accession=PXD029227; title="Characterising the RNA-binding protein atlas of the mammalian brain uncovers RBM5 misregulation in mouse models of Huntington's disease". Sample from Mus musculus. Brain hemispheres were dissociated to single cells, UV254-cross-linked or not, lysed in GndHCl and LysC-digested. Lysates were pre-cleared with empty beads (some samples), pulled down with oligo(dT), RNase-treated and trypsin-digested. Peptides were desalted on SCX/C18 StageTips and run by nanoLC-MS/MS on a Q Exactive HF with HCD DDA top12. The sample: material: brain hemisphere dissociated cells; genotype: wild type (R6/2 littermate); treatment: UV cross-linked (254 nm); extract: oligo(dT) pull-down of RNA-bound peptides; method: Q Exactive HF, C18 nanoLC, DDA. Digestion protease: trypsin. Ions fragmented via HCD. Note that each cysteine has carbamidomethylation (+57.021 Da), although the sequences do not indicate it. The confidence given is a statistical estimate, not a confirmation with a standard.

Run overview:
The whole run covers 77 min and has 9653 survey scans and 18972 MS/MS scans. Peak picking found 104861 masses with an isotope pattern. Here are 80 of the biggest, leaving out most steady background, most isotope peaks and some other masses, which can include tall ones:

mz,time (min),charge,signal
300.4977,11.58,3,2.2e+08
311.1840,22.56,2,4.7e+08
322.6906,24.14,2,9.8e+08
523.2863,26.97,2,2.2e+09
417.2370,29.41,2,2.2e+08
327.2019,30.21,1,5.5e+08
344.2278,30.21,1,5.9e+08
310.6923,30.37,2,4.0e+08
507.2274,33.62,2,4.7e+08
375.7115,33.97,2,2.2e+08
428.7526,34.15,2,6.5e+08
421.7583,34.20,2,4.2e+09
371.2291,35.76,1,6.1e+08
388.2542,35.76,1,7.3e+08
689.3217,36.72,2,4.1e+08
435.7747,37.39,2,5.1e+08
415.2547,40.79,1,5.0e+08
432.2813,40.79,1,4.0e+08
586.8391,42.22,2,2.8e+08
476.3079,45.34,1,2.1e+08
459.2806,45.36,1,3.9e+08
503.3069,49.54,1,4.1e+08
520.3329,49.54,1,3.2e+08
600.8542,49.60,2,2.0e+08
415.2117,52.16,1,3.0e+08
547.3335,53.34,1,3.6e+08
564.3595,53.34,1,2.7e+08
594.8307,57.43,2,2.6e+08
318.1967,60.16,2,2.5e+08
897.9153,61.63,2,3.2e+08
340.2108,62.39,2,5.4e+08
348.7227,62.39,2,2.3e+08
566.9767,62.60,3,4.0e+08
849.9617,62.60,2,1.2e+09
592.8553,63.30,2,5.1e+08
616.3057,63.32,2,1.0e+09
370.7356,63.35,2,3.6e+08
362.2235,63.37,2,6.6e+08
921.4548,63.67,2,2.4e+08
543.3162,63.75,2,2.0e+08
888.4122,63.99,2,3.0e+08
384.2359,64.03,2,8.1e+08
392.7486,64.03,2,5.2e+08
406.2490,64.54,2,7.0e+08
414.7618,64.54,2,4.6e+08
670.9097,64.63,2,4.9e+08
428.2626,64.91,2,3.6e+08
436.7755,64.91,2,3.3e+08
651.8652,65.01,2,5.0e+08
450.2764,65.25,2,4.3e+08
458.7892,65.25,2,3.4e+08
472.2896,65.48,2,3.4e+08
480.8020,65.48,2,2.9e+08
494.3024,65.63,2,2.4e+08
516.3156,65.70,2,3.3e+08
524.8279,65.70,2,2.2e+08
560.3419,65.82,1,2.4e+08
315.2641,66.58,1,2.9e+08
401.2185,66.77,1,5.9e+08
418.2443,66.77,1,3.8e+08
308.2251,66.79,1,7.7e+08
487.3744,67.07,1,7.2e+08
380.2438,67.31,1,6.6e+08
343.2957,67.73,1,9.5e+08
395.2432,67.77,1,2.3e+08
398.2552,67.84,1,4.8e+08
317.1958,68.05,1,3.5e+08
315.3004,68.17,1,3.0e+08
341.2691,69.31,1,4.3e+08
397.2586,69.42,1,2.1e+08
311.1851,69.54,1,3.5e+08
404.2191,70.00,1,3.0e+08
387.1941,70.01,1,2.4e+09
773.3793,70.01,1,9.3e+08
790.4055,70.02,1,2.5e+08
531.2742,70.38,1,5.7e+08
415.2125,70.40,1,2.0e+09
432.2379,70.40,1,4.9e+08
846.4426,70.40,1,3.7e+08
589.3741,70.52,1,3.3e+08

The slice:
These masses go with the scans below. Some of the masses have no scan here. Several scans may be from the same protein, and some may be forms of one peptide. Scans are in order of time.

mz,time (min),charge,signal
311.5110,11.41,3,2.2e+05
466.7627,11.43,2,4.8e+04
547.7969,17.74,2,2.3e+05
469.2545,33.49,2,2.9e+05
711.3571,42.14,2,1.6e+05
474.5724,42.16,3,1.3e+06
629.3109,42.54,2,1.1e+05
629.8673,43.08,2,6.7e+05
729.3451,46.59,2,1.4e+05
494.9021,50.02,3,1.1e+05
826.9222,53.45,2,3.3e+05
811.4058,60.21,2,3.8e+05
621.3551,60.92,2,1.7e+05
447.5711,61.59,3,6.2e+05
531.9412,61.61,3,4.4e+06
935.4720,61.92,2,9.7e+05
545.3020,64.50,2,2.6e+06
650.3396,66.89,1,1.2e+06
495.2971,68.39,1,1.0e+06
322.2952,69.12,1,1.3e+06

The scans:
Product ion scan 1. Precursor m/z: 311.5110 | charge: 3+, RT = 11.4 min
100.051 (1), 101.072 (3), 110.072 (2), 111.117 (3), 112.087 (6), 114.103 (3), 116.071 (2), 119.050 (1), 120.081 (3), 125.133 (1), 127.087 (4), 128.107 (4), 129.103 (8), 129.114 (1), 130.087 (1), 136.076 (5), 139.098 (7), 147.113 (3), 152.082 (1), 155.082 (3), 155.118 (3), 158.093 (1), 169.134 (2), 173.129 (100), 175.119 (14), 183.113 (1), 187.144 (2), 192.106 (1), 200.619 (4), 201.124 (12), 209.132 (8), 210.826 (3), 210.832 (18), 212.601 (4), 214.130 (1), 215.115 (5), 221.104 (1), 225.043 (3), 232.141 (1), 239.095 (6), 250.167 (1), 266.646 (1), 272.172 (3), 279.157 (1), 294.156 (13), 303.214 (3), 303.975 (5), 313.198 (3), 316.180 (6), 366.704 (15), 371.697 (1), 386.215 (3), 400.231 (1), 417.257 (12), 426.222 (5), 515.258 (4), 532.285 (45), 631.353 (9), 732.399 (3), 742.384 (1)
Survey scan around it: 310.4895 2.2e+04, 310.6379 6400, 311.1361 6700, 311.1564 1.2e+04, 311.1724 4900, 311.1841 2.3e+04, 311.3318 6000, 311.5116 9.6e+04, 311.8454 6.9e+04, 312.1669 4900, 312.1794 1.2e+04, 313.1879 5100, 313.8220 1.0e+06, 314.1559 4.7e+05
Putative peptide: SLTVDNKR
Estimated confidence: 99%
Close rivals: -
Marked peaks:
100.051 1 ?
101.072 3 ?
110.072 2 ?
111.117 3 ?
112.087 6 Imm-R-NH3
114.103 3 ?
116.071 2 ?
119.050 1 ?
120.081 3 ?
125.133 1 ?
127.087 4 ?
128.107 4 ?
129.103 8 ?
129.114 1 Imm-R
130.087 1 ?
136.076 5 ?
139.098 7 ?
147.113 3 ?
152.082 1 ?
155.082 3 ?
155.118 3 ?
158.093 1 y1-NH3
169.134 2 ?
173.129 100 a2
175.119 14 y1
183.113 1 b2-H2O
187.144 2 ?
192.106 1 ?
200.619 4 y3-NH3(2+)
201.124 12 b2
209.132 8 y3(2+)
210.826 3 ?
210.832 18 ?
212.601 4 ?
214.130 1 ?
215.115 5 ?
221.104 1 ?
225.043 3 ?
232.141 1 ?
239.095 6 ?
250.167 1 ?
266.646 1 y4(2+)
272.172 3 ?
279.157 1 ?
294.156 13 ?
303.214 3 y2
303.975 5 ?
313.198 3 ?
316.180 6 y5(2+)
366.704 15 y6(2+)
371.697 1 ?
386.215 3 ?
400.231 1 y3-NH3
417.257 12 y3
426.222 5 ?
515.258 4 y4-NH3
532.285 45 y4
631.353 9 y5
732.399 3 y6
742.384 1 ?

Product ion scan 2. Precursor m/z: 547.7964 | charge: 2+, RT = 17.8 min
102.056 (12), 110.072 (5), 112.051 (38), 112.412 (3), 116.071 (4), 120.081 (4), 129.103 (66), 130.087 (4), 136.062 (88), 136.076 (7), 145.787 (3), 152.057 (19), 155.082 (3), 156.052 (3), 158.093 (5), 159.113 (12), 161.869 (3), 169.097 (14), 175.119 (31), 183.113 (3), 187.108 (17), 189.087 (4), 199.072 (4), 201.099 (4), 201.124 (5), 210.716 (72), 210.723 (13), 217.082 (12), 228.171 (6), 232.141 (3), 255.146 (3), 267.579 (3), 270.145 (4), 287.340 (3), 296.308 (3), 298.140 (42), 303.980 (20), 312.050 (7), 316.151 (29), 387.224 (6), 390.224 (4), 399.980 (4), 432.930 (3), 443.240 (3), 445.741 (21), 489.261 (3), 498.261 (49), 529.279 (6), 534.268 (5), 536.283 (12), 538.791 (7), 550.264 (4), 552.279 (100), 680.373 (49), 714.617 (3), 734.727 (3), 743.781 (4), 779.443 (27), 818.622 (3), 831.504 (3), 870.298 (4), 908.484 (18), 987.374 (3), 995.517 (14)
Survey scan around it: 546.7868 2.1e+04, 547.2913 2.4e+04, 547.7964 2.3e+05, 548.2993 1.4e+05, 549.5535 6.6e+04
Putative peptide: VSEVKP(ox)TYR
Estimated confidence: 70%
Close rivals: -
Marked peaks:
102.056 12 Imm-E
110.072 5 ?
112.051 38 ?
112.412 3 ?
116.071 4 ?
120.081 4 ?
129.103 66 ?
130.087 4 ?
136.062 88 ?
136.076 7 Imm-Y
145.787 3 ?
152.057 19 ?
155.082 3 ?
156.052 3 ?
158.093 5 y1-NH3
159.113 12 a2
161.869 3 ?
169.097 14 b2-H2O
175.119 31 y1
183.113 3 ?
187.108 17 b2
189.087 4 int. SE-CO
199.072 4 int. SE-H2O
201.099 4 ?
201.124 5 ?
210.716 72 ?
210.723 13 ?
217.082 12 int. SE
228.171 6 int. VK
232.141 3 ?
255.146 3 ?
267.579 3 ?
270.145 4 ?
287.340 3 ?
296.308 3 ?
298.140 42 b3-H2O
303.980 20 ?
312.050 7 ?
316.151 29 b3
387.224 6 ?
390.224 4 y6(2+)
399.980 4 ?
432.930 3 ?
443.240 3 ?
445.741 21 y7-H2O(2+)
489.261 3 y8-H2O(2+)
498.261 49 y8(2+)
529.279 6 ?
534.268 5 y4-H2O
536.283 12 ?
538.791 7 precursor-H2O(2+)
550.264 4 ?
552.279 100 y4
680.373 49 y5
714.617 3 ?
734.727 3 ?
743.781 4 ?
779.443 27 y6
818.622 3 ?
831.504 3 ?
870.298 4 ?
908.484 18 y7
987.374 3 ?
995.517 14 y8

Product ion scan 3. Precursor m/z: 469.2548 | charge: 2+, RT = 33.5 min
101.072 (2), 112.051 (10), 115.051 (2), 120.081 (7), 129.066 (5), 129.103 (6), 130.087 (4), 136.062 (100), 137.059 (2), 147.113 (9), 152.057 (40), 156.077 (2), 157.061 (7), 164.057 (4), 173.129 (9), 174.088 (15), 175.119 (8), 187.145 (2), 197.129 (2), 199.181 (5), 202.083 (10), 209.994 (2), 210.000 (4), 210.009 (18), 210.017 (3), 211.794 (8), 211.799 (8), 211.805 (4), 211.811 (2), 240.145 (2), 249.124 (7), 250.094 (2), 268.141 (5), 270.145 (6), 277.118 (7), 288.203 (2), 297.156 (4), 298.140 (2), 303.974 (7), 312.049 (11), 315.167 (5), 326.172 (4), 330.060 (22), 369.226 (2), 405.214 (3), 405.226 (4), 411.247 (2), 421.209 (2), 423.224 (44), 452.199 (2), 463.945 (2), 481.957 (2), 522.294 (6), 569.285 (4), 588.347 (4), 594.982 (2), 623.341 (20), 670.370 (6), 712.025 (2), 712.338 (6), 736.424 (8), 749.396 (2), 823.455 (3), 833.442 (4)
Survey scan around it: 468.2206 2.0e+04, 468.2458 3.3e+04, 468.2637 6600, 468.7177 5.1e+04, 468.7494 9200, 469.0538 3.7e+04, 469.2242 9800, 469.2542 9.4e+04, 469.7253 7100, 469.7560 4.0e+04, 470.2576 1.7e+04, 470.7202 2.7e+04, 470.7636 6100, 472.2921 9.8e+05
Putative peptide: NSITVP(ox)YK
Estimated confidence: 50%
Close rivals: -
Marked peaks:
101.072 2 ?
112.051 10 ?
115.051 2 ?
120.081 7 ?
129.066 5 ?
129.103 6 y1-H2O
130.087 4 y1-NH3
136.062 100 ?
137.059 2 ?
147.113 9 y1
152.057 40 ?
156.077 2 ?
157.061 7 ?
164.057 4 ?
173.129 9 ?
174.088 15 a2
175.119 8 ?
187.145 2 ?
197.129 2 ?
199.181 5 ?
202.083 10 b2
209.994 2 ?
210.000 4 ?
210.009 18 ?
210.017 3 ?
211.794 8 ?
211.799 8 ?
211.805 4 ?
211.811 2 ?
240.145 2 ?
249.124 7 ?
250.094 2 ?
268.141 5 ?
270.145 6 ?
277.118 7 ?
288.203 2 ?
297.156 4 b3-H2O
298.140 2 b3-NH3
303.974 7 ?
312.049 11 ?
315.167 5 b3
326.172 4 ?
330.060 22 ?
369.226 2 ?
405.214 3 y3-H2O
405.226 4 ?
411.247 2 ?
421.209 2 ?
423.224 44 y3
452.199 2 ?
463.945 2 ?
481.957 2 ?
522.294 6 y4
569.285 4 ?
588.347 4 ?
594.982 2 ?
623.341 20 y5
670.370 6 ?
712.025 2 ?
712.338 6 ?
736.424 8 y6
749.396 2 ?
823.455 3 y7
833.442 4 ?

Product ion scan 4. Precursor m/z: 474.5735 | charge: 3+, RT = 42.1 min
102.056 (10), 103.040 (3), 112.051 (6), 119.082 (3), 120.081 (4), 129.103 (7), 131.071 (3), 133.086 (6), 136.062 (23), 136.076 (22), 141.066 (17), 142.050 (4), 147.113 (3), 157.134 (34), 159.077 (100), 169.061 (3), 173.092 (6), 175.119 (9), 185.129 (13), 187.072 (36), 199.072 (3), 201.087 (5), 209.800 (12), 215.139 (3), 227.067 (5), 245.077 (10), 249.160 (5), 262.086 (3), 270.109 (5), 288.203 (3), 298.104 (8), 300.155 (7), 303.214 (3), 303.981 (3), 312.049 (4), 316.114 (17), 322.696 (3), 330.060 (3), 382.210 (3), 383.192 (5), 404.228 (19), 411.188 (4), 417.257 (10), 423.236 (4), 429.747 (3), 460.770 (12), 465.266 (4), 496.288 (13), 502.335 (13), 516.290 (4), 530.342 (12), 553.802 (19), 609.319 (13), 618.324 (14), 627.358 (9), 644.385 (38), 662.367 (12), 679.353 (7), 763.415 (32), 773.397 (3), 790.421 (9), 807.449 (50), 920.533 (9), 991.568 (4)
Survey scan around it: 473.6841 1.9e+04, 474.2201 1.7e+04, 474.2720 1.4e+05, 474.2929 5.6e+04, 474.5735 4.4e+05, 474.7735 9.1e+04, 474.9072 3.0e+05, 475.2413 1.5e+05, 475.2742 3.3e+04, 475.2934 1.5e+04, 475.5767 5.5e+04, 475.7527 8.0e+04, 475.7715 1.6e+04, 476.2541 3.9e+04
Putative peptide: DAEDALYNLNRK
Estimated confidence: 99%
Close rivals: -
Marked peaks:
102.056 10 Imm-E
103.040 3 ?
112.051 6 ?
119.082 3 ?
120.081 4 ?
129.103 7 y1-H2O
131.071 3 ?
133.086 6 ?
136.062 23 ?
136.076 22 Imm-Y
141.066 17 ?
142.050 4 ?
147.113 3 y1
157.134 34 int. AL-CO
159.077 100 a2
169.061 3 b2-H2O
173.092 6 int. AE-CO
175.119 9 ?
185.129 13 int. AL
187.072 36 b2
199.072 3 ?
201.087 5 int. AE
209.800 12 ?
215.139 3 ?
227.067 5 int. ED-H2O
245.077 10 int. ED
249.160 5 ?
262.086 3 ?
270.109 5 ?
288.203 3 ?
298.104 8 b3-H2O
300.155 7 int. DAL
303.214 3 y2
303.981 3 ?
312.049 4 ?
316.114 17 b3
322.696 3 y5(2+)
330.060 3 ?
382.210 3 ?
383.192 5 ?
404.228 19 y6(2+)
411.188 4 ?
417.257 10 y3
423.236 4 ?
429.747 3 ?
460.770 12 y7(2+)
465.266 4 ?
496.288 13 y8(2+)
502.335 13 ?
516.290 4 ?
530.342 12 y4
553.802 19 y9(2+)
609.319 13 y10-H2O(2+)
618.324 14 y10(2+)
627.358 9 y5-NH3
644.385 38 y5
662.367 12 ?
679.353 7 ?
763.415 32 ?
773.397 3 ?
790.421 9 y6-NH3
807.449 50 y6
920.533 9 y7
991.568 4 y8

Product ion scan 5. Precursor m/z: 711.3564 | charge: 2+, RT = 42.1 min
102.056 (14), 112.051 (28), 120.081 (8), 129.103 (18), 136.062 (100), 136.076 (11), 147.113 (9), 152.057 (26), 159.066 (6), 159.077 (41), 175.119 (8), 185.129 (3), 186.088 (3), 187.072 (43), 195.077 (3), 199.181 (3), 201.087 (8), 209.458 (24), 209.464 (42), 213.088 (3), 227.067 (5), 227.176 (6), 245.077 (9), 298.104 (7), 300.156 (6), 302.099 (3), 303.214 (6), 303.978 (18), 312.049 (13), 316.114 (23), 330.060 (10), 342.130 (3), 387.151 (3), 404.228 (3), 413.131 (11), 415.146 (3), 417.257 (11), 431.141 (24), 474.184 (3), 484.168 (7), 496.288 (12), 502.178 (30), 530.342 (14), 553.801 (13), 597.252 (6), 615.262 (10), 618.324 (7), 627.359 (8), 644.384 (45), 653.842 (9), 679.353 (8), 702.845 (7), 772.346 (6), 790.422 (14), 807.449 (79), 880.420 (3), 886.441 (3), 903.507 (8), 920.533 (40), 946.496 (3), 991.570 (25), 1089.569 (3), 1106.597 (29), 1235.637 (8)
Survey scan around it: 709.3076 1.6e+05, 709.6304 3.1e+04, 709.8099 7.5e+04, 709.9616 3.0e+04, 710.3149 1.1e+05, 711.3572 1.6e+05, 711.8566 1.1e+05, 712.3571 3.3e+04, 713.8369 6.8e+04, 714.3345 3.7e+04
Same neutral mass as scan 4, in a different charge state and at about the same time. Recurring here: that scan's y5, y6, y6(2+), y7, y8, y8(2+), y9(2+) and y10(2+).
Putative peptide: DAEDALYNLNRK
Estimated confidence: 99%
Close rivals: -
Marked peaks:
102.056 14 Imm-E
112.051 28 ?
120.081 8 ?
129.103 18 y1-H2O
136.062 100 ?
136.076 11 Imm-Y
147.113 9 y1
152.057 26 ?
159.066 6 ?
159.077 41 a2
175.119 8 ?
185.129 3 int. AL
186.088 3 ?
187.072 43 b2
195.077 3 ?
199.181 3 ?
201.087 8 int. AE
209.458 24 ?
209.464 42 ?
213.088 3 ?
227.067 5 int. ED-H2O
227.176 6 ?
245.077 9 int. ED
298.104 7 b3-H2O
300.156 6 int. DAL
302.099 3 ?
303.214 6 y2
303.978 18 ?
312.049 13 ?
316.114 23 b3
330.060 10 ?
342.130 3 ?
387.151 3 int. AEDA
404.228 3 y6(2+)
413.131 11 b4-H2O
415.146 3 ?
417.257 11 y3
431.141 24 b4
474.184 3 a5
484.168 7 b5-H2O
496.288 12 y8(2+)
502.178 30 b5
530.342 14 y4
553.801 13 y9(2+)
597.252 6 b6-H2O
615.262 10 b6
618.324 7 y10(2+)
627.359 8 y5-NH3
644.384 45 y5
653.842 9 y11(2+)
679.353 8 ?
702.845 7 precursor-NH3(2+)
772.346 6 ?
790.422 14 y6-NH3
807.449 79 y6
880.420 3 ?
886.441 3 ?
903.507 8 y7-NH3
920.533 40 y7
946.496 3 ?
991.570 25 y8
1089.569 3 y9-NH3
1106.597 29 y9
1235.637 8 y10

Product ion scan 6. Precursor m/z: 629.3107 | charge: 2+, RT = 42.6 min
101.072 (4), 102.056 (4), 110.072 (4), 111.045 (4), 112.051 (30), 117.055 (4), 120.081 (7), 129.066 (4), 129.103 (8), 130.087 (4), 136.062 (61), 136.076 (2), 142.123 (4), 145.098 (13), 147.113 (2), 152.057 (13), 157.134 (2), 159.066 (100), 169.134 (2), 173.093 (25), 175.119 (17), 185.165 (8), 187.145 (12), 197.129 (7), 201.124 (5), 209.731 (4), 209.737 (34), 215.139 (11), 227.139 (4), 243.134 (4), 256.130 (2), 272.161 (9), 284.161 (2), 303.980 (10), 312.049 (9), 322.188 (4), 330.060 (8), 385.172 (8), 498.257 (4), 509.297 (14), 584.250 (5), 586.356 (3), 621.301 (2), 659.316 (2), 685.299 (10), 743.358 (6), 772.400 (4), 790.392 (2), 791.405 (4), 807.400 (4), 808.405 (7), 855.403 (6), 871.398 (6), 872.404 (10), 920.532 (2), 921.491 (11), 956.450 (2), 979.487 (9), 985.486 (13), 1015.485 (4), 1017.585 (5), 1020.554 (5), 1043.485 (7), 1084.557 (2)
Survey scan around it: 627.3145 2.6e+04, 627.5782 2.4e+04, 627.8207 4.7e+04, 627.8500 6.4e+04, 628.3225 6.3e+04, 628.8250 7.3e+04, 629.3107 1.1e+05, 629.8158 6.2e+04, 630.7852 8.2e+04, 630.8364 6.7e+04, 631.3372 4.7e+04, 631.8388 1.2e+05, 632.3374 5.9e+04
Putative peptide: LTSTGLTFM(ox)DR
Estimated confidence: 90%
Close rivals: -
Marked peaks:
101.072 4 ?
102.056 4 ?
110.072 4 ?
111.045 4 ?
112.051 30 ?
117.055 4 ?
120.081 7 Imm-F
129.066 4 ?
129.103 8 ?
130.087 4 ?
136.062 61 ?
136.076 2 ?
142.123 4 ?
145.098 13 ?
147.113 2 ?
152.057 13 ?
157.134 2 ?
159.066 100 ?
169.134 2 ?
173.093 25 ?
175.119 17 y1
185.165 8 ?
187.145 12 a2
197.129 7 b2-H2O
201.124 5 ?
209.731 4 ?
209.737 34 ?
215.139 11 b2
227.139 4 ?
243.134 4 ?
256.130 2 ?
272.161 9 ?
284.161 2 b3-H2O
303.980 10 ?
312.049 9 ?
322.188 4 ?
330.060 8 ?
385.172 8 ?
498.257 4 ?
509.297 14 ?
584.250 5 y4
586.356 3 ?
621.301 2 y5-CH4SO
659.316 2 ?
685.299 10 y5
743.358 6 ?
772.400 4 ?
790.392 2 ?
791.405 4 y7-CH4SO
807.400 4 ?
808.405 7 ?
855.403 6 y7
871.398 6 ?
872.404 10 ?
920.532 2 ?
921.491 11 ?
956.450 2 y8
979.487 9 y9-CH4SO
985.486 13 ?
1015.485 4 ?
1017.585 5 ?
1020.554 5 ?
1043.485 7 y9
1084.557 2 ?

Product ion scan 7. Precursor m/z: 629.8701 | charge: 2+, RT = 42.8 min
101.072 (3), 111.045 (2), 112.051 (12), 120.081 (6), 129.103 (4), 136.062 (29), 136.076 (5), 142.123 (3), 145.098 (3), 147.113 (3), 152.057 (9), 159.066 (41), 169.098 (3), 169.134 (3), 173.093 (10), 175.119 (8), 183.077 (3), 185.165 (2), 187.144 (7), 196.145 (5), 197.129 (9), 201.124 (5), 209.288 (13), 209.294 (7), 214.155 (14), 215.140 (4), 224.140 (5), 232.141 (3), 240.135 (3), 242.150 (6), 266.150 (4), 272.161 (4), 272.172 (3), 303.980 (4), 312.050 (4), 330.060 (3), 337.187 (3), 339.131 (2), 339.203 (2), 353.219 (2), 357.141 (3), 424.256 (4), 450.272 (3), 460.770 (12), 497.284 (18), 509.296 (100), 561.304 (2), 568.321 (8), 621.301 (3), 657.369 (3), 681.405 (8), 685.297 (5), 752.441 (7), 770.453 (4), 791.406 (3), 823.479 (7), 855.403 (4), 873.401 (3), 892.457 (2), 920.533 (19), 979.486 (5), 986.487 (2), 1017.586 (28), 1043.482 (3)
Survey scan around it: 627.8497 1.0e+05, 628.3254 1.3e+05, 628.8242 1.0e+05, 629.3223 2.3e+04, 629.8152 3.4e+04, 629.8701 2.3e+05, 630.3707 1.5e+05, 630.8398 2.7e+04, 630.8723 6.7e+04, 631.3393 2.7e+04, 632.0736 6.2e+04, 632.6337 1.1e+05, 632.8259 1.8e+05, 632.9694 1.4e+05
Putative peptide: QLPPAALAPGAPR
Estimated confidence: 99%
Close rivals: -
Marked peaks:
101.072 3 a1
111.045 2 ?
112.051 12 ?
120.081 6 ?
129.103 4 ?
136.062 29 ?
136.076 5 ?
142.123 3 ?
145.098 3 ?
147.113 3 ?
152.057 9 ?
159.066 41 ?
169.098 3 int. PA
169.134 3 ?
173.093 10 ?
175.119 8 y1
183.077 3 ?
185.165 2 ?
187.144 7 ?
196.145 5 ?
197.129 9 ?
201.124 5 ?
209.288 13 ?
209.294 7 ?
214.155 14 a2
215.140 4 ?
224.140 5 b2-H2O
232.141 3 ?
240.135 3 int. PAA
242.150 6 b2
266.150 4 int. PPA
272.161 4 ?
272.172 3 y2
303.980 4 ?
312.050 4 ?
330.060 3 ?
337.187 3 int. PPAA
339.131 2 ?
339.203 2 b3
353.219 2 int. PAAL
357.141 3 ?
424.256 4 int. PAALA
450.272 3 int. PPAAL
460.770 12 y10(2+)
497.284 18 y5
509.296 100 y11(2+)
561.304 2 b6-NH3
568.321 8 y6
621.301 3 ?
657.369 3 ?
681.405 8 y7
685.297 5 ?
752.441 7 y8
770.453 4 ?
791.406 3 ?
823.479 7 y9
855.403 4 ?
873.401 3 ?
892.457 2 ?
920.533 19 y10
979.486 5 ?
986.487 2 ?
1017.586 28 y11
1043.482 3 ?

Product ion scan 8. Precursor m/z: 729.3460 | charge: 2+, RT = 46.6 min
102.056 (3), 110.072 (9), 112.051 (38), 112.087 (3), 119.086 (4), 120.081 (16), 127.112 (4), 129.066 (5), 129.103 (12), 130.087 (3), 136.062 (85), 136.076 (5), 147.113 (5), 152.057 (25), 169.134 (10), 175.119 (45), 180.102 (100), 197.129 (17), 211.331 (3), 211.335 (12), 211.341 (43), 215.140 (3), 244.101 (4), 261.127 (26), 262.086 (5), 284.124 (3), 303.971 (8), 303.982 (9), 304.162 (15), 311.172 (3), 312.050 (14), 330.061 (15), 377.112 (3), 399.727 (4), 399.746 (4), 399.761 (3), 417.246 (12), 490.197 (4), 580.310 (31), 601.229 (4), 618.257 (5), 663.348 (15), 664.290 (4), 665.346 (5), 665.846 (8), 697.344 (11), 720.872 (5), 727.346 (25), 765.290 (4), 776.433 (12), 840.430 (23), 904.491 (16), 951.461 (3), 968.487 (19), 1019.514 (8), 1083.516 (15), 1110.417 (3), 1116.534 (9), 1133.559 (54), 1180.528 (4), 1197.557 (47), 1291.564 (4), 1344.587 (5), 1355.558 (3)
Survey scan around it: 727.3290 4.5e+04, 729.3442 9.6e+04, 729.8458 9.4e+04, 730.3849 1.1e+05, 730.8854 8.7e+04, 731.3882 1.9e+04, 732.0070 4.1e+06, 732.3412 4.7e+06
Putative peptide: IM(ox)NDQLM(ox)YLER
Estimated confidence: 99%
Close rivals: -
Marked peaks:
102.056 3 Imm-E
110.072 9 ?
112.051 38 ?
112.087 3 Imm-R-NH3
119.086 4 ?
120.081 16 ?
127.112 4 ?
129.066 5 ?
129.103 12 ?
130.087 3 ?
136.062 85 ?
136.076 5 Imm-Y
147.113 5 ?
152.057 25 ?
169.134 10 ?
175.119 45 y1
180.102 100 ?
197.129 17 b2-CH4SO
211.331 3 ?
211.335 12 ?
211.341 43 ?
215.140 3 ?
244.101 4 ?
261.127 26 b2
262.086 5 ?
284.124 3 ?
303.971 8 ?
303.982 9 ?
304.162 15 y2
311.172 3 b3-CH4SO
312.050 14 ?
330.061 15 ?
377.112 3 int. M(ox)ND
399.727 4 ?
399.746 4 ?
399.761 3 ?
417.246 12 y3
490.197 4 b4
580.310 31 y4
601.229 4 b5-NH3
618.257 5 b5
663.348 15 y5-CH4SO
664.290 4 y10-NH3(2+)
665.346 5 ?
665.846 8 ?
697.344 11 precursor-CH4SO(2+)
720.872 5 ?
727.346 25 y5
765.290 4 ?
776.433 12 y6-CH4SO
840.430 23 y6
904.491 16 y7-CH4SO
951.461 3 y7-NH3
968.487 19 y7
1019.514 8 y8-CH4SO
1083.516 15 y8
1110.417 3 ?
1116.534 9 ?
1133.559 54 y9-CH4SO
1180.528 4 y9-NH3
1197.557 47 y9
1291.564 4 ?
1344.587 5 y10
1355.558 3 ?

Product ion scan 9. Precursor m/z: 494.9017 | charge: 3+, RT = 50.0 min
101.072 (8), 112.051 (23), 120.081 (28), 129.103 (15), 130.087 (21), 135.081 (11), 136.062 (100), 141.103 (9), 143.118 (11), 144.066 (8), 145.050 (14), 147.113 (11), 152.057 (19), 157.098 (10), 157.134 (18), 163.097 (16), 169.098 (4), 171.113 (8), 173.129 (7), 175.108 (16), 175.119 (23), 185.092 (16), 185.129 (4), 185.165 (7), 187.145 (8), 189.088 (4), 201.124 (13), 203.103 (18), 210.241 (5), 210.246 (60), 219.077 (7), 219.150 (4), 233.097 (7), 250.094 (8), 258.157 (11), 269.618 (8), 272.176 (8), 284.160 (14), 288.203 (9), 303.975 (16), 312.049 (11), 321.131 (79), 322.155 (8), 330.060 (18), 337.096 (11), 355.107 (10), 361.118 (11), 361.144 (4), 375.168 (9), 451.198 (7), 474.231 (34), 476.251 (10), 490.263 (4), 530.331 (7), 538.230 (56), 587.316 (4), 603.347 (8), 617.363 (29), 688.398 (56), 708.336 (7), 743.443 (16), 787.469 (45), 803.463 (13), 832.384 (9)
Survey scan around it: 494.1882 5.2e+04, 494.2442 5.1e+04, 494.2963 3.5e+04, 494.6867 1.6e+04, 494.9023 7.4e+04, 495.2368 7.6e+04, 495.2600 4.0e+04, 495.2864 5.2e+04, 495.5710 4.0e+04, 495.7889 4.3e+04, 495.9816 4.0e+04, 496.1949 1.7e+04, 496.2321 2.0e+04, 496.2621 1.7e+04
Putative peptide: no confident match

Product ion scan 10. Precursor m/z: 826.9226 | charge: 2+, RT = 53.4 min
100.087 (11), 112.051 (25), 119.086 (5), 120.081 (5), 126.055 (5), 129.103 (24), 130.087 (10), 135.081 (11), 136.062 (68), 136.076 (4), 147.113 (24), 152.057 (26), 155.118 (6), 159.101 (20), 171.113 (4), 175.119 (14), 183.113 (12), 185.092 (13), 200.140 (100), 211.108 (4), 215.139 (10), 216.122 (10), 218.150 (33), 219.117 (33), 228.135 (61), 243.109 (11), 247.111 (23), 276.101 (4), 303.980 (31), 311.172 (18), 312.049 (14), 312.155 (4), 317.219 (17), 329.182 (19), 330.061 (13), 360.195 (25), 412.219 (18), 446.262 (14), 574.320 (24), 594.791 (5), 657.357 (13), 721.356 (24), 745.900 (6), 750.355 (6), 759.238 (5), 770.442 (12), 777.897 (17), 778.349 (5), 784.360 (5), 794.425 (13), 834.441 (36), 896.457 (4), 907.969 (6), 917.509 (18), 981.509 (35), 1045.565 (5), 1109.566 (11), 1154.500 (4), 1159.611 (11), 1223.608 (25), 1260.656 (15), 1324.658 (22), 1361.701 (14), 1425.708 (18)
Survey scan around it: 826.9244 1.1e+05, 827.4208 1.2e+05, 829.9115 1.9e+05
Putative peptide: NLTTNQFLM(ox)QEVAK
Estimated confidence: 99%
Close rivals: -
Marked peaks:
100.087 11 ?
112.051 25 ?
119.086 5 ?
120.081 5 Imm-F
126.055 5 ?
129.103 24 y1-H2O
130.087 10 y1-NH3
135.081 11 ?
136.062 68 ?
136.076 4 ?
147.113 24 y1
152.057 26 ?
155.118 6 ?
159.101 20 ?
171.113 4 int. VA
175.119 14 ?
183.113 12 ?
185.092 13 ?
200.140 100 a2
211.108 4 b2-NH3
215.139 10 int. LT
216.122 10 ?
218.150 33 y2
219.117 33 ?
228.135 61 b2
243.109 11 int. NQ
247.111 23 ?
276.101 4 int. M(ox)Q
303.980 31 ?
311.172 18 b3-H2O
312.049 14 ?
312.155 4 b3-NH3
317.219 17 y3
329.182 19 b3
330.061 13 ?
360.195 25 ?
412.219 18 b4-H2O
446.262 14 y4
574.320 24 y5
594.791 5 ?
657.357 13 y6-CH4SO
721.356 24 y6
745.900 6 ?
750.355 6 ?
759.238 5 ?
770.442 12 y7-CH4SO
777.897 17 ?
778.349 5 ?
784.360 5 ?
794.425 13 ?
834.441 36 y7
896.457 4 ?
907.969 6 ?
917.509 18 y8-CH4SO
981.509 35 y8
1045.565 5 y9-CH4SO
1109.566 11 y9
1154.500 4 ?
1159.611 11 y10-CH4SO
1223.608 25 y10
1260.656 15 y11-CH4SO
1324.658 22 y11
1361.701 14 y12-CH4SO
1425.708 18 y12

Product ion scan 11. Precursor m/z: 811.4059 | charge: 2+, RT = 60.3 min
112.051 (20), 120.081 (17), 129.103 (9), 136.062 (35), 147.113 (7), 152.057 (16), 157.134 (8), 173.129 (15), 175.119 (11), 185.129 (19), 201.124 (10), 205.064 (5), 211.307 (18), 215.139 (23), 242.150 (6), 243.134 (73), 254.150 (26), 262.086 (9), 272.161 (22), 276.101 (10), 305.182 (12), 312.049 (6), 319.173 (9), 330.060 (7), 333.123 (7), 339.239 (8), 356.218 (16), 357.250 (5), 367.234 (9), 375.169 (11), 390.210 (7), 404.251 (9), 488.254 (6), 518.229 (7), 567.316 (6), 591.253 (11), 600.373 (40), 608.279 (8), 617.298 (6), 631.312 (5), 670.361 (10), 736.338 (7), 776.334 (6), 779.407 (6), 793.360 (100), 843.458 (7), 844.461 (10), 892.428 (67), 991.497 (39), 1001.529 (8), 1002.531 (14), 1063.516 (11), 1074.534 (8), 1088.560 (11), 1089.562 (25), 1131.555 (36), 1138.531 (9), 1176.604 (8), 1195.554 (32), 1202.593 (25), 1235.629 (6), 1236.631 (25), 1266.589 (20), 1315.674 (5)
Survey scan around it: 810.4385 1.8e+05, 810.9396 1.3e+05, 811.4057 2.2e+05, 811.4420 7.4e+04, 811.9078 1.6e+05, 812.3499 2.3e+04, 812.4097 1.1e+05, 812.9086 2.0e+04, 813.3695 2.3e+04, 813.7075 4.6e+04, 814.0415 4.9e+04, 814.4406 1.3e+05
Putative peptide: LEIAGM(ox)VVGQW(diox)AGSR
Estimated confidence: 90%
Close rivals: -
Marked peaks:
112.051 20 ?
120.081 17 ?
129.103 9 ?
136.062 35 ?
147.113 7 ?
152.057 16 ?
157.134 8 int. IA-CO
173.129 15 ?
175.119 11 y1
185.129 19 int. IA
201.124 10 ?
205.064 5 int. GM(ox)
211.307 18 ?
215.139 23 a2
242.150 6 int. IAG
243.134 73 b2
254.150 26 ?
262.086 9 ?
272.161 22 ?
276.101 10 int. AGM(ox)
305.182 12 ?
312.049 6 ?
319.173 9 y3
330.060 7 ?
333.123 7 ?
339.239 8 ?
356.218 16 b3
357.250 5 ?
367.234 9 ?
375.169 11 int. AGM(ox)V
390.210 7 y4
404.251 9 ?
488.254 6 ?
518.229 7 ?
567.316 6 b6-CH4SO
591.253 11 y5-NH3
600.373 40 ?
608.279 8 y5
617.298 6 ?
631.312 5 b6
670.361 10 ?
736.338 7 y6
776.334 6 y7-NH3
779.407 6 precursor-CH4SO(2+)
793.360 100 y7
843.458 7 ?
844.461 10 ?
892.428 67 y8
991.497 39 y9
1001.529 8 ?
1002.531 14 ?
1063.516 11 ?
1074.534 8 y10-CH4SO
1088.560 11 ?
1089.562 25 ?
1131.555 36 y11-CH4SO
1138.531 9 y10
1176.604 8 ?
1195.554 32 y11
1202.593 25 y12-CH4SO
1235.629 6 ?
1236.631 25 ?
1266.589 20 y12
1315.674 5 y13-CH4SO

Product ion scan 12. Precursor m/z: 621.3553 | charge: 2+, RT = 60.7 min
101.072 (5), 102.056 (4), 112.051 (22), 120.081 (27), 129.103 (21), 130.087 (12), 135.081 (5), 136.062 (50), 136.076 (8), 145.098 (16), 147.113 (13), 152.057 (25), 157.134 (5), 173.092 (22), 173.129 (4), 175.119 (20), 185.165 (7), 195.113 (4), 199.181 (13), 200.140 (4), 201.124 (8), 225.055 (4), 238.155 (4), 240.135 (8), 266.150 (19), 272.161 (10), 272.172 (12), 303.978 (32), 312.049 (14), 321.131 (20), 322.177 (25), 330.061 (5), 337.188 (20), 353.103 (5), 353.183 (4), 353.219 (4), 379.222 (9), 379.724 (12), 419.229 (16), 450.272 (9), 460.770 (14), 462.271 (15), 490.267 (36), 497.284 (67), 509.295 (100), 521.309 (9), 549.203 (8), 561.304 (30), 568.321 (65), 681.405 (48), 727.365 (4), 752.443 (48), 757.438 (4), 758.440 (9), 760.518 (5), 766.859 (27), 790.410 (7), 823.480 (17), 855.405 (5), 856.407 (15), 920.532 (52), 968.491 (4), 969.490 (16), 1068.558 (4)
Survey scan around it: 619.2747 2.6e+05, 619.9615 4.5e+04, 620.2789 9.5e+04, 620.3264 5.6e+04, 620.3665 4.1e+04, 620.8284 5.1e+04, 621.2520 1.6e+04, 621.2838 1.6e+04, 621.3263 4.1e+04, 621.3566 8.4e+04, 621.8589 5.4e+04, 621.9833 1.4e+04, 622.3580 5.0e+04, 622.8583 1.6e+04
Compared with scan 7, this peptide measures about 17.03 Da lighter. Shared peaks include scan 7's y5, y6, y7, y8, y9, y10, y10(2+) and y11(2+). Shifted by that mass: scan 7's b3 to 322.177.
Putative peptide: (pyro)-QLPPAALAPGAPR
Estimated confidence: 99%
Close rivals: -
Marked peaks:
101.072 5 Imm-Q
102.056 4 ?
112.051 22 ?
120.081 27 ?
129.103 21 ?
130.087 12 ?
135.081 5 ?
136.062 50 ?
136.076 8 ?
145.098 16 ?
147.113 13 ?
152.057 25 ?
157.134 5 ?
173.092 22 ?
173.129 4 ?
175.119 20 y1
185.165 7 ?
195.113 4 int. PP
199.181 13 ?
200.140 4 ?
201.124 8 ?
225.055 4 ?
238.155 4 ?
240.135 8 int. PAA
266.150 19 int. PPA
272.161 10 ?
272.172 12 y2
303.978 32 ?
312.049 14 ?
321.131 20 ?
322.177 25 b3
330.061 5 ?
337.188 20 int. PPAA
353.103 5 ?
353.183 4 ?
353.219 4 int. PAAL
379.222 9 ?
379.724 12 ?
419.229 16 b4
450.272 9 int. PPAAL
460.770 14 y10(2+)
462.271 15 a5
490.267 36 b5
497.284 67 y5
509.295 100 y11(2+)
521.309 9 int. PPAALA
549.203 8 ?
561.304 30 b6
568.321 65 y6
681.405 48 y7
727.365 4 ?
752.443 48 y8
757.438 4 ?
758.440 9 ?
760.518 5 ?
766.859 27 ?
790.410 7 ?
823.480 17 y9
855.405 5 ?
856.407 15 ?
920.532 52 y10
968.491 4 ?
969.490 16 ?
1068.558 4 ?

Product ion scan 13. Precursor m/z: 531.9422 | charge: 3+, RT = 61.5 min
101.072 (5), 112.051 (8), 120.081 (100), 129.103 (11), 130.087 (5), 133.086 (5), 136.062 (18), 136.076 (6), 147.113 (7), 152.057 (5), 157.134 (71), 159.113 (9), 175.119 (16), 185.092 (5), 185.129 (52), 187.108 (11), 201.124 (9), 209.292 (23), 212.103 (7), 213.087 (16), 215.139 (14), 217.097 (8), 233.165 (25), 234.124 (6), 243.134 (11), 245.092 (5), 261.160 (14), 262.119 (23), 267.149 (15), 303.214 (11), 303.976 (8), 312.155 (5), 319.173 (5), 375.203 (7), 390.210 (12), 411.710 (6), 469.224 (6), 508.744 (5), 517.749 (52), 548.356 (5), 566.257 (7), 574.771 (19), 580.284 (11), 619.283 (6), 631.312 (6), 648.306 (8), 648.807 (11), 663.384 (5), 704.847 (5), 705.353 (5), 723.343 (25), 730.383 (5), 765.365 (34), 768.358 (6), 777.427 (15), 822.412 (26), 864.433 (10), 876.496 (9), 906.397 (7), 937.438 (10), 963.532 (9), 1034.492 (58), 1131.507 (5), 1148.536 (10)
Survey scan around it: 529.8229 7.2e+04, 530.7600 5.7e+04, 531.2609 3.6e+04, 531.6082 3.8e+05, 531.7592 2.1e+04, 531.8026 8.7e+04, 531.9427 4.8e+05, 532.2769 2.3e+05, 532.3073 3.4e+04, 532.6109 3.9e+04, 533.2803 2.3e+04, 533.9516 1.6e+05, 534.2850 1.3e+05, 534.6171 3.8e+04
Putative peptide: LEIAGM(ox)VVGQW(kyn)AGSR
Estimated confidence: 40%
Close rivals: -
Marked peaks:
101.072 5 Imm-Q
112.051 8 ?
120.081 100 ?
129.103 11 ?
130.087 5 ?
133.086 5 ?
136.062 18 ?
136.076 6 ?
147.113 7 ?
152.057 5 ?
157.134 71 ?
159.113 9 ?
175.119 16 y1
185.092 5 ?
185.129 52 ?
187.108 11 ?
201.124 9 ?
209.292 23 ?
212.103 7 ?
213.087 16 ?
215.139 14 a2
217.097 8 ?
233.165 25 ?
234.124 6 ?
243.134 11 b2
245.092 5 ?
261.160 14 ?
262.119 23 ?
267.149 15 ?
303.214 11 ?
303.976 8 ?
312.155 5 ?
319.173 5 y3
375.203 7 ?
390.210 12 y4
411.710 6 ?
469.224 6 ?
508.744 5 ?
517.749 52 ?
548.356 5 ?
566.257 7 ?
574.771 19 ?
580.284 11 y5
619.283 6 ?
631.312 6 b6
648.306 8 ?
648.807 11 ?
663.384 5 ?
704.847 5 ?
705.353 5 ?
723.343 25 ?
730.383 5 b7
765.365 34 y7
768.358 6 ?
777.427 15 ?
822.412 26 ?
864.433 10 y8
876.496 9 ?
906.397 7 ?
937.438 10 ?
963.532 9 ?
1034.492 58 ?
1131.507 5 ?
1148.536 10 ?

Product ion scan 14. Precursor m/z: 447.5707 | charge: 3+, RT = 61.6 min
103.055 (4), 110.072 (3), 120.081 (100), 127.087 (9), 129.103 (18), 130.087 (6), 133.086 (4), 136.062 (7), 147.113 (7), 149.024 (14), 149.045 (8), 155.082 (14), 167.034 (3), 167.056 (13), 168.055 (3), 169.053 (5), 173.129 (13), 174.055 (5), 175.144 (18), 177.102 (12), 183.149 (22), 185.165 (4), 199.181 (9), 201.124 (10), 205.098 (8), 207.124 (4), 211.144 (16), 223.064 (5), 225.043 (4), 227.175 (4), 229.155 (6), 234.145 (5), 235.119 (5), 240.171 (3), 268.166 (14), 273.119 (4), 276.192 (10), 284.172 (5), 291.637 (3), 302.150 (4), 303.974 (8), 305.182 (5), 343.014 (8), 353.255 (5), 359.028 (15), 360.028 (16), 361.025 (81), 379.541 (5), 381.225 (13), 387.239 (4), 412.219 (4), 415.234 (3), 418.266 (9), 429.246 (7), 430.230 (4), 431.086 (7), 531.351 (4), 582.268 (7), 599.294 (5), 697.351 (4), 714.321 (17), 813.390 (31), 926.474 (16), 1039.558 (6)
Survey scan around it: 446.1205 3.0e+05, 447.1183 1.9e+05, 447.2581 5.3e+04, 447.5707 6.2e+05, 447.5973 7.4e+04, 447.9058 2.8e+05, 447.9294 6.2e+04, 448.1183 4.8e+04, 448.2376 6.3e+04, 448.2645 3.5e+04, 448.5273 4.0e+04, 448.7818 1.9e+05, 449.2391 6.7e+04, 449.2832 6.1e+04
Putative peptide: FGPLIVDW(diox)PHK
Estimated confidence: 90%
Close rivals: -
Marked peaks:
103.055 4 ?
110.072 3 Imm-H
120.081 100 Imm-F
127.087 9 ?
129.103 18 y1-H2O
130.087 6 y1-NH3
133.086 4 ?
136.062 7 ?
147.113 7 y1
149.024 14 ?
149.045 8 ?
155.082 14 ?
167.034 3 ?
167.056 13 ?
168.055 3 ?
169.053 5 ?
173.129 13 ?
174.055 5 ?
175.144 18 ?
177.102 12 a2
183.149 22 ?
185.165 4 ?
199.181 9 ?
201.124 10 ?
205.098 8 b2
207.124 4 ?
211.144 16 ?
223.064 5 ?
225.043 4 ?
227.175 4 ?
229.155 6 ?
234.145 5 ?
235.119 5 ?
240.171 3 ?
268.166 14 int. GPL
273.119 4 ?
276.192 10 ?
284.172 5 y2
291.637 3 y4-NH3(2+)
302.150 4 b3
303.974 8 ?
305.182 5 ?
343.014 8 ?
353.255 5 ?
359.028 15 ?
360.028 16 ?
361.025 81 ?
379.541 5 y9(3+)
381.225 13 y3
387.239 4 a4
412.219 4 ?
415.234 3 b4
418.266 9 ?
429.246 7 ?
430.230 4 ?
431.086 7 ?
531.351 4 ?
582.268 7 y4-NH3
599.294 5 y4
697.351 4 ?
714.321 17 y5
813.390 31 y6
926.474 16 y7
1039.558 6 y8

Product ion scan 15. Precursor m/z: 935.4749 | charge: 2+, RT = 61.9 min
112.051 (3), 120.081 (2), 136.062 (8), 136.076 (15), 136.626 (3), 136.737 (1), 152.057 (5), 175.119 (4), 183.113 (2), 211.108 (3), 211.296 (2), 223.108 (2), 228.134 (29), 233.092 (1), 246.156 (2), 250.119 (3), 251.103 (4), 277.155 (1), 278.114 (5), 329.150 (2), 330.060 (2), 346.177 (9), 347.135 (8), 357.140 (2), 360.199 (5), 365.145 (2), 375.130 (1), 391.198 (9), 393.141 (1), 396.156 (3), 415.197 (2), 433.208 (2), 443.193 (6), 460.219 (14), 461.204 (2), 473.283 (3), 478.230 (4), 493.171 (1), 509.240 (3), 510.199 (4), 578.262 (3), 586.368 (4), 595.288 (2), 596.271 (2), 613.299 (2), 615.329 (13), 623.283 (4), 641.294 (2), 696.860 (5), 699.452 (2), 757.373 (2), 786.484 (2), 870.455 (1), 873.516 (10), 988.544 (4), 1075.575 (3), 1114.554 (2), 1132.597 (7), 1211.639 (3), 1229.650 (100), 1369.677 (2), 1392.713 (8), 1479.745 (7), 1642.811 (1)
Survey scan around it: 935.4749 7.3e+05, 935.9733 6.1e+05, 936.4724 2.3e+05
Putative peptide: LNYSYPGSDSSLLINAR
Estimated confidence: 99%
Close rivals: -
Marked peaks:
112.051 3 ?
120.081 2 ?
136.062 8 ?
136.076 15 Imm-Y
136.626 3 ?
136.737 1 ?
152.057 5 ?
175.119 4 y1
183.113 2 ?
211.108 3 b2-NH3
211.296 2 ?
223.108 2 int. YS-CO
228.134 29 b2
233.092 1 int. YS-H2O
246.156 2 y2
250.119 3 int. NY-CO
251.103 4 int. YS
277.155 1 ?
278.114 5 int. NY
329.150 2 ?
330.060 2 ?
346.177 9 ?
347.135 8 int. NYS-H2O
357.140 2 int. PGSD
360.199 5 y3
365.145 2 int. NYS
375.130 1 ?
391.198 9 b3
393.141 1 ?
396.156 3 ?
415.197 2 ?
433.208 2 ?
443.193 6 ?
460.219 14 b4-H2O
461.204 2 b4-NH3
473.283 3 y4
478.230 4 b4
493.171 1 ?
509.240 3 ?
510.199 4 ?
578.262 3 ?
586.368 4 y5
595.288 2 ?
596.271 2 ?
613.299 2 a5
615.329 13 y12(2+)
623.283 4 b5-H2O
641.294 2 b5
696.860 5 y13(2+)
699.452 2 y6
757.373 2 ?
786.484 2 y7
870.455 1 ?
873.516 10 y8
988.544 4 y9
1075.575 3 y10
1114.554 2 ?
1132.597 7 y11
1211.639 3 y12-H2O
1229.650 100 y12
1369.677 2 ?
1392.713 8 y13
1479.745 7 y14
1642.811 1 y15

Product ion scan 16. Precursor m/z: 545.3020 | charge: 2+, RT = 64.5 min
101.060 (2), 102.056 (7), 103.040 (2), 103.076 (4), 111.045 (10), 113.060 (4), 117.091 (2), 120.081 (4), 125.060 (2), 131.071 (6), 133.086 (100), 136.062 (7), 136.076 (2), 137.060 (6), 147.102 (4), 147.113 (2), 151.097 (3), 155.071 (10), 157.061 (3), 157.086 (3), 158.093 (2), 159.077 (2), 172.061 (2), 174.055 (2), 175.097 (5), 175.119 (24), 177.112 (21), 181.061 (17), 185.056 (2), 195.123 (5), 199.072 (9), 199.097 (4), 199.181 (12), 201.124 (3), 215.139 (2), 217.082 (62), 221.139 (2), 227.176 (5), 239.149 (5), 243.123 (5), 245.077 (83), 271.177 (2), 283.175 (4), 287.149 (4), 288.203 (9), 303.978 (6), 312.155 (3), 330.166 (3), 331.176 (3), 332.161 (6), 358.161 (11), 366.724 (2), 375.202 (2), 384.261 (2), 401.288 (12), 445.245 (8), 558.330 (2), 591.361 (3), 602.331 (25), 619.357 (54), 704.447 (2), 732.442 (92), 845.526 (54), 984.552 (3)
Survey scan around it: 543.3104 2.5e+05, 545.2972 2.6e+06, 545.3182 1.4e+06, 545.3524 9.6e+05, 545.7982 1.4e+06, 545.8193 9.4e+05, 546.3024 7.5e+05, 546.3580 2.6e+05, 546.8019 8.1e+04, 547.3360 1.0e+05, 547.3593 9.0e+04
Putative peptide: DEIIW(diox)LLR
Estimated confidence: 90%
Close rivals: -
Marked peaks:
101.060 2 ?
102.056 7 Imm-E
103.040 2 ?
103.076 4 ?
111.045 10 ?
113.060 4 ?
117.091 2 ?
120.081 4 ?
125.060 2 ?
131.071 6 ?
133.086 100 ?
136.062 7 ?
136.076 2 ?
137.060 6 ?
147.102 4 ?
147.113 2 ?
151.097 3 ?
155.071 10 ?
157.061 3 ?
157.086 3 ?
158.093 2 y1-NH3
159.077 2 ?
172.061 2 ?
174.055 2 ?
175.097 5 ?
175.119 24 y1
177.112 21 ?
181.061 17 ?
185.056 2 ?
195.123 5 ?
199.072 9 ?
199.097 4 ?
199.181 12 int. II-CO
201.124 3 ?
215.139 2 ?
217.082 62 a2
221.139 2 ?
227.176 5 int. II
239.149 5 ?
243.123 5 ?
245.077 83 b2
271.177 2 y2-NH3
283.175 4 ?
287.149 4 ?
288.203 9 y2
303.978 6 ?
312.155 3 ?
330.166 3 a3
331.176 3 ?
332.161 6 int. IW(diox)
358.161 11 b3
366.724 2 y5(2+)
375.202 2 ?
384.261 2 y3-NH3
401.288 12 y3
445.245 8 int. IIW(diox)
558.330 2 int. IIW(diox)L
591.361 3 ?
602.331 25 y4-NH3
619.357 54 y4
704.447 2 ?
732.442 92 y5
845.526 54 y6
984.552 3 ?

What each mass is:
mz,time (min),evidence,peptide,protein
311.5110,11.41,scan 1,SLTVDNKR,Pura
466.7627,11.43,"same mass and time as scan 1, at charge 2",SLTVDNKR,Pura
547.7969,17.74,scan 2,VSEVKP(ox)TYR (uncertain),"Pura, if the peptide is right"
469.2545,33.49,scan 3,NSITVP(ox)YK (uncertain),"Pura, if the peptide is right"
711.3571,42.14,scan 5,DAEDALYNLNRK,Srsf12
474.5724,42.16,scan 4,DAEDALYNLNRK,Srsf12
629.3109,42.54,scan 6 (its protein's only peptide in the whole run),LTSTGLTFM(ox)DR,Foxg1 (rests on one peptide)
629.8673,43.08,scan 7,QLPPAALAPGAPR,Fam120c
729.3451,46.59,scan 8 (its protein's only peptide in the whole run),IM(ox)NDQLM(ox)YLER,Folh1 (rests on one peptide)
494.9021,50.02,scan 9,unknown,-
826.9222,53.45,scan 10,NLTTNQFLM(ox)QEVAK,Fam120c
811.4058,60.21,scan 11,LEIAGM(ox)VVGQW(diox)AGSR,Fam120c
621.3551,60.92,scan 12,(pyro)-QLPPAALAPGAPR,Fam120c
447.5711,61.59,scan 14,FGPLIVDW(diox)PHK,Cpeb4
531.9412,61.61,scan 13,LEIAGM(ox)VVGQW(kyn)AGSR (only a guess),"Fam120c, if the peptide is right"
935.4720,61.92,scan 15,LNYSYPGSDSSLLINAR,Cpeb4
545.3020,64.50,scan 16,DEIIW(diox)LLR,Nckap1
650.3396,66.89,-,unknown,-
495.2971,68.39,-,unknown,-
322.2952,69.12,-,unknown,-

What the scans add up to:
- Scans 7, 10, 11 and 12: 3 peptides of Constitutive coactivator of PPAR-gamma-like protein 2 (Fam120c, Q8C3F2). These scans cover residues 42-54, 282-295 and 953-967 of its 1091 residues. Scan 13 may belong here too.
- Scans 14 and 15: 2 peptides of Cytoplasmic polyadenylation element-binding protein 4 (Cpeb4, Q7TN98). These scans cover residues 405-421 and 495-505 of its 729 residues.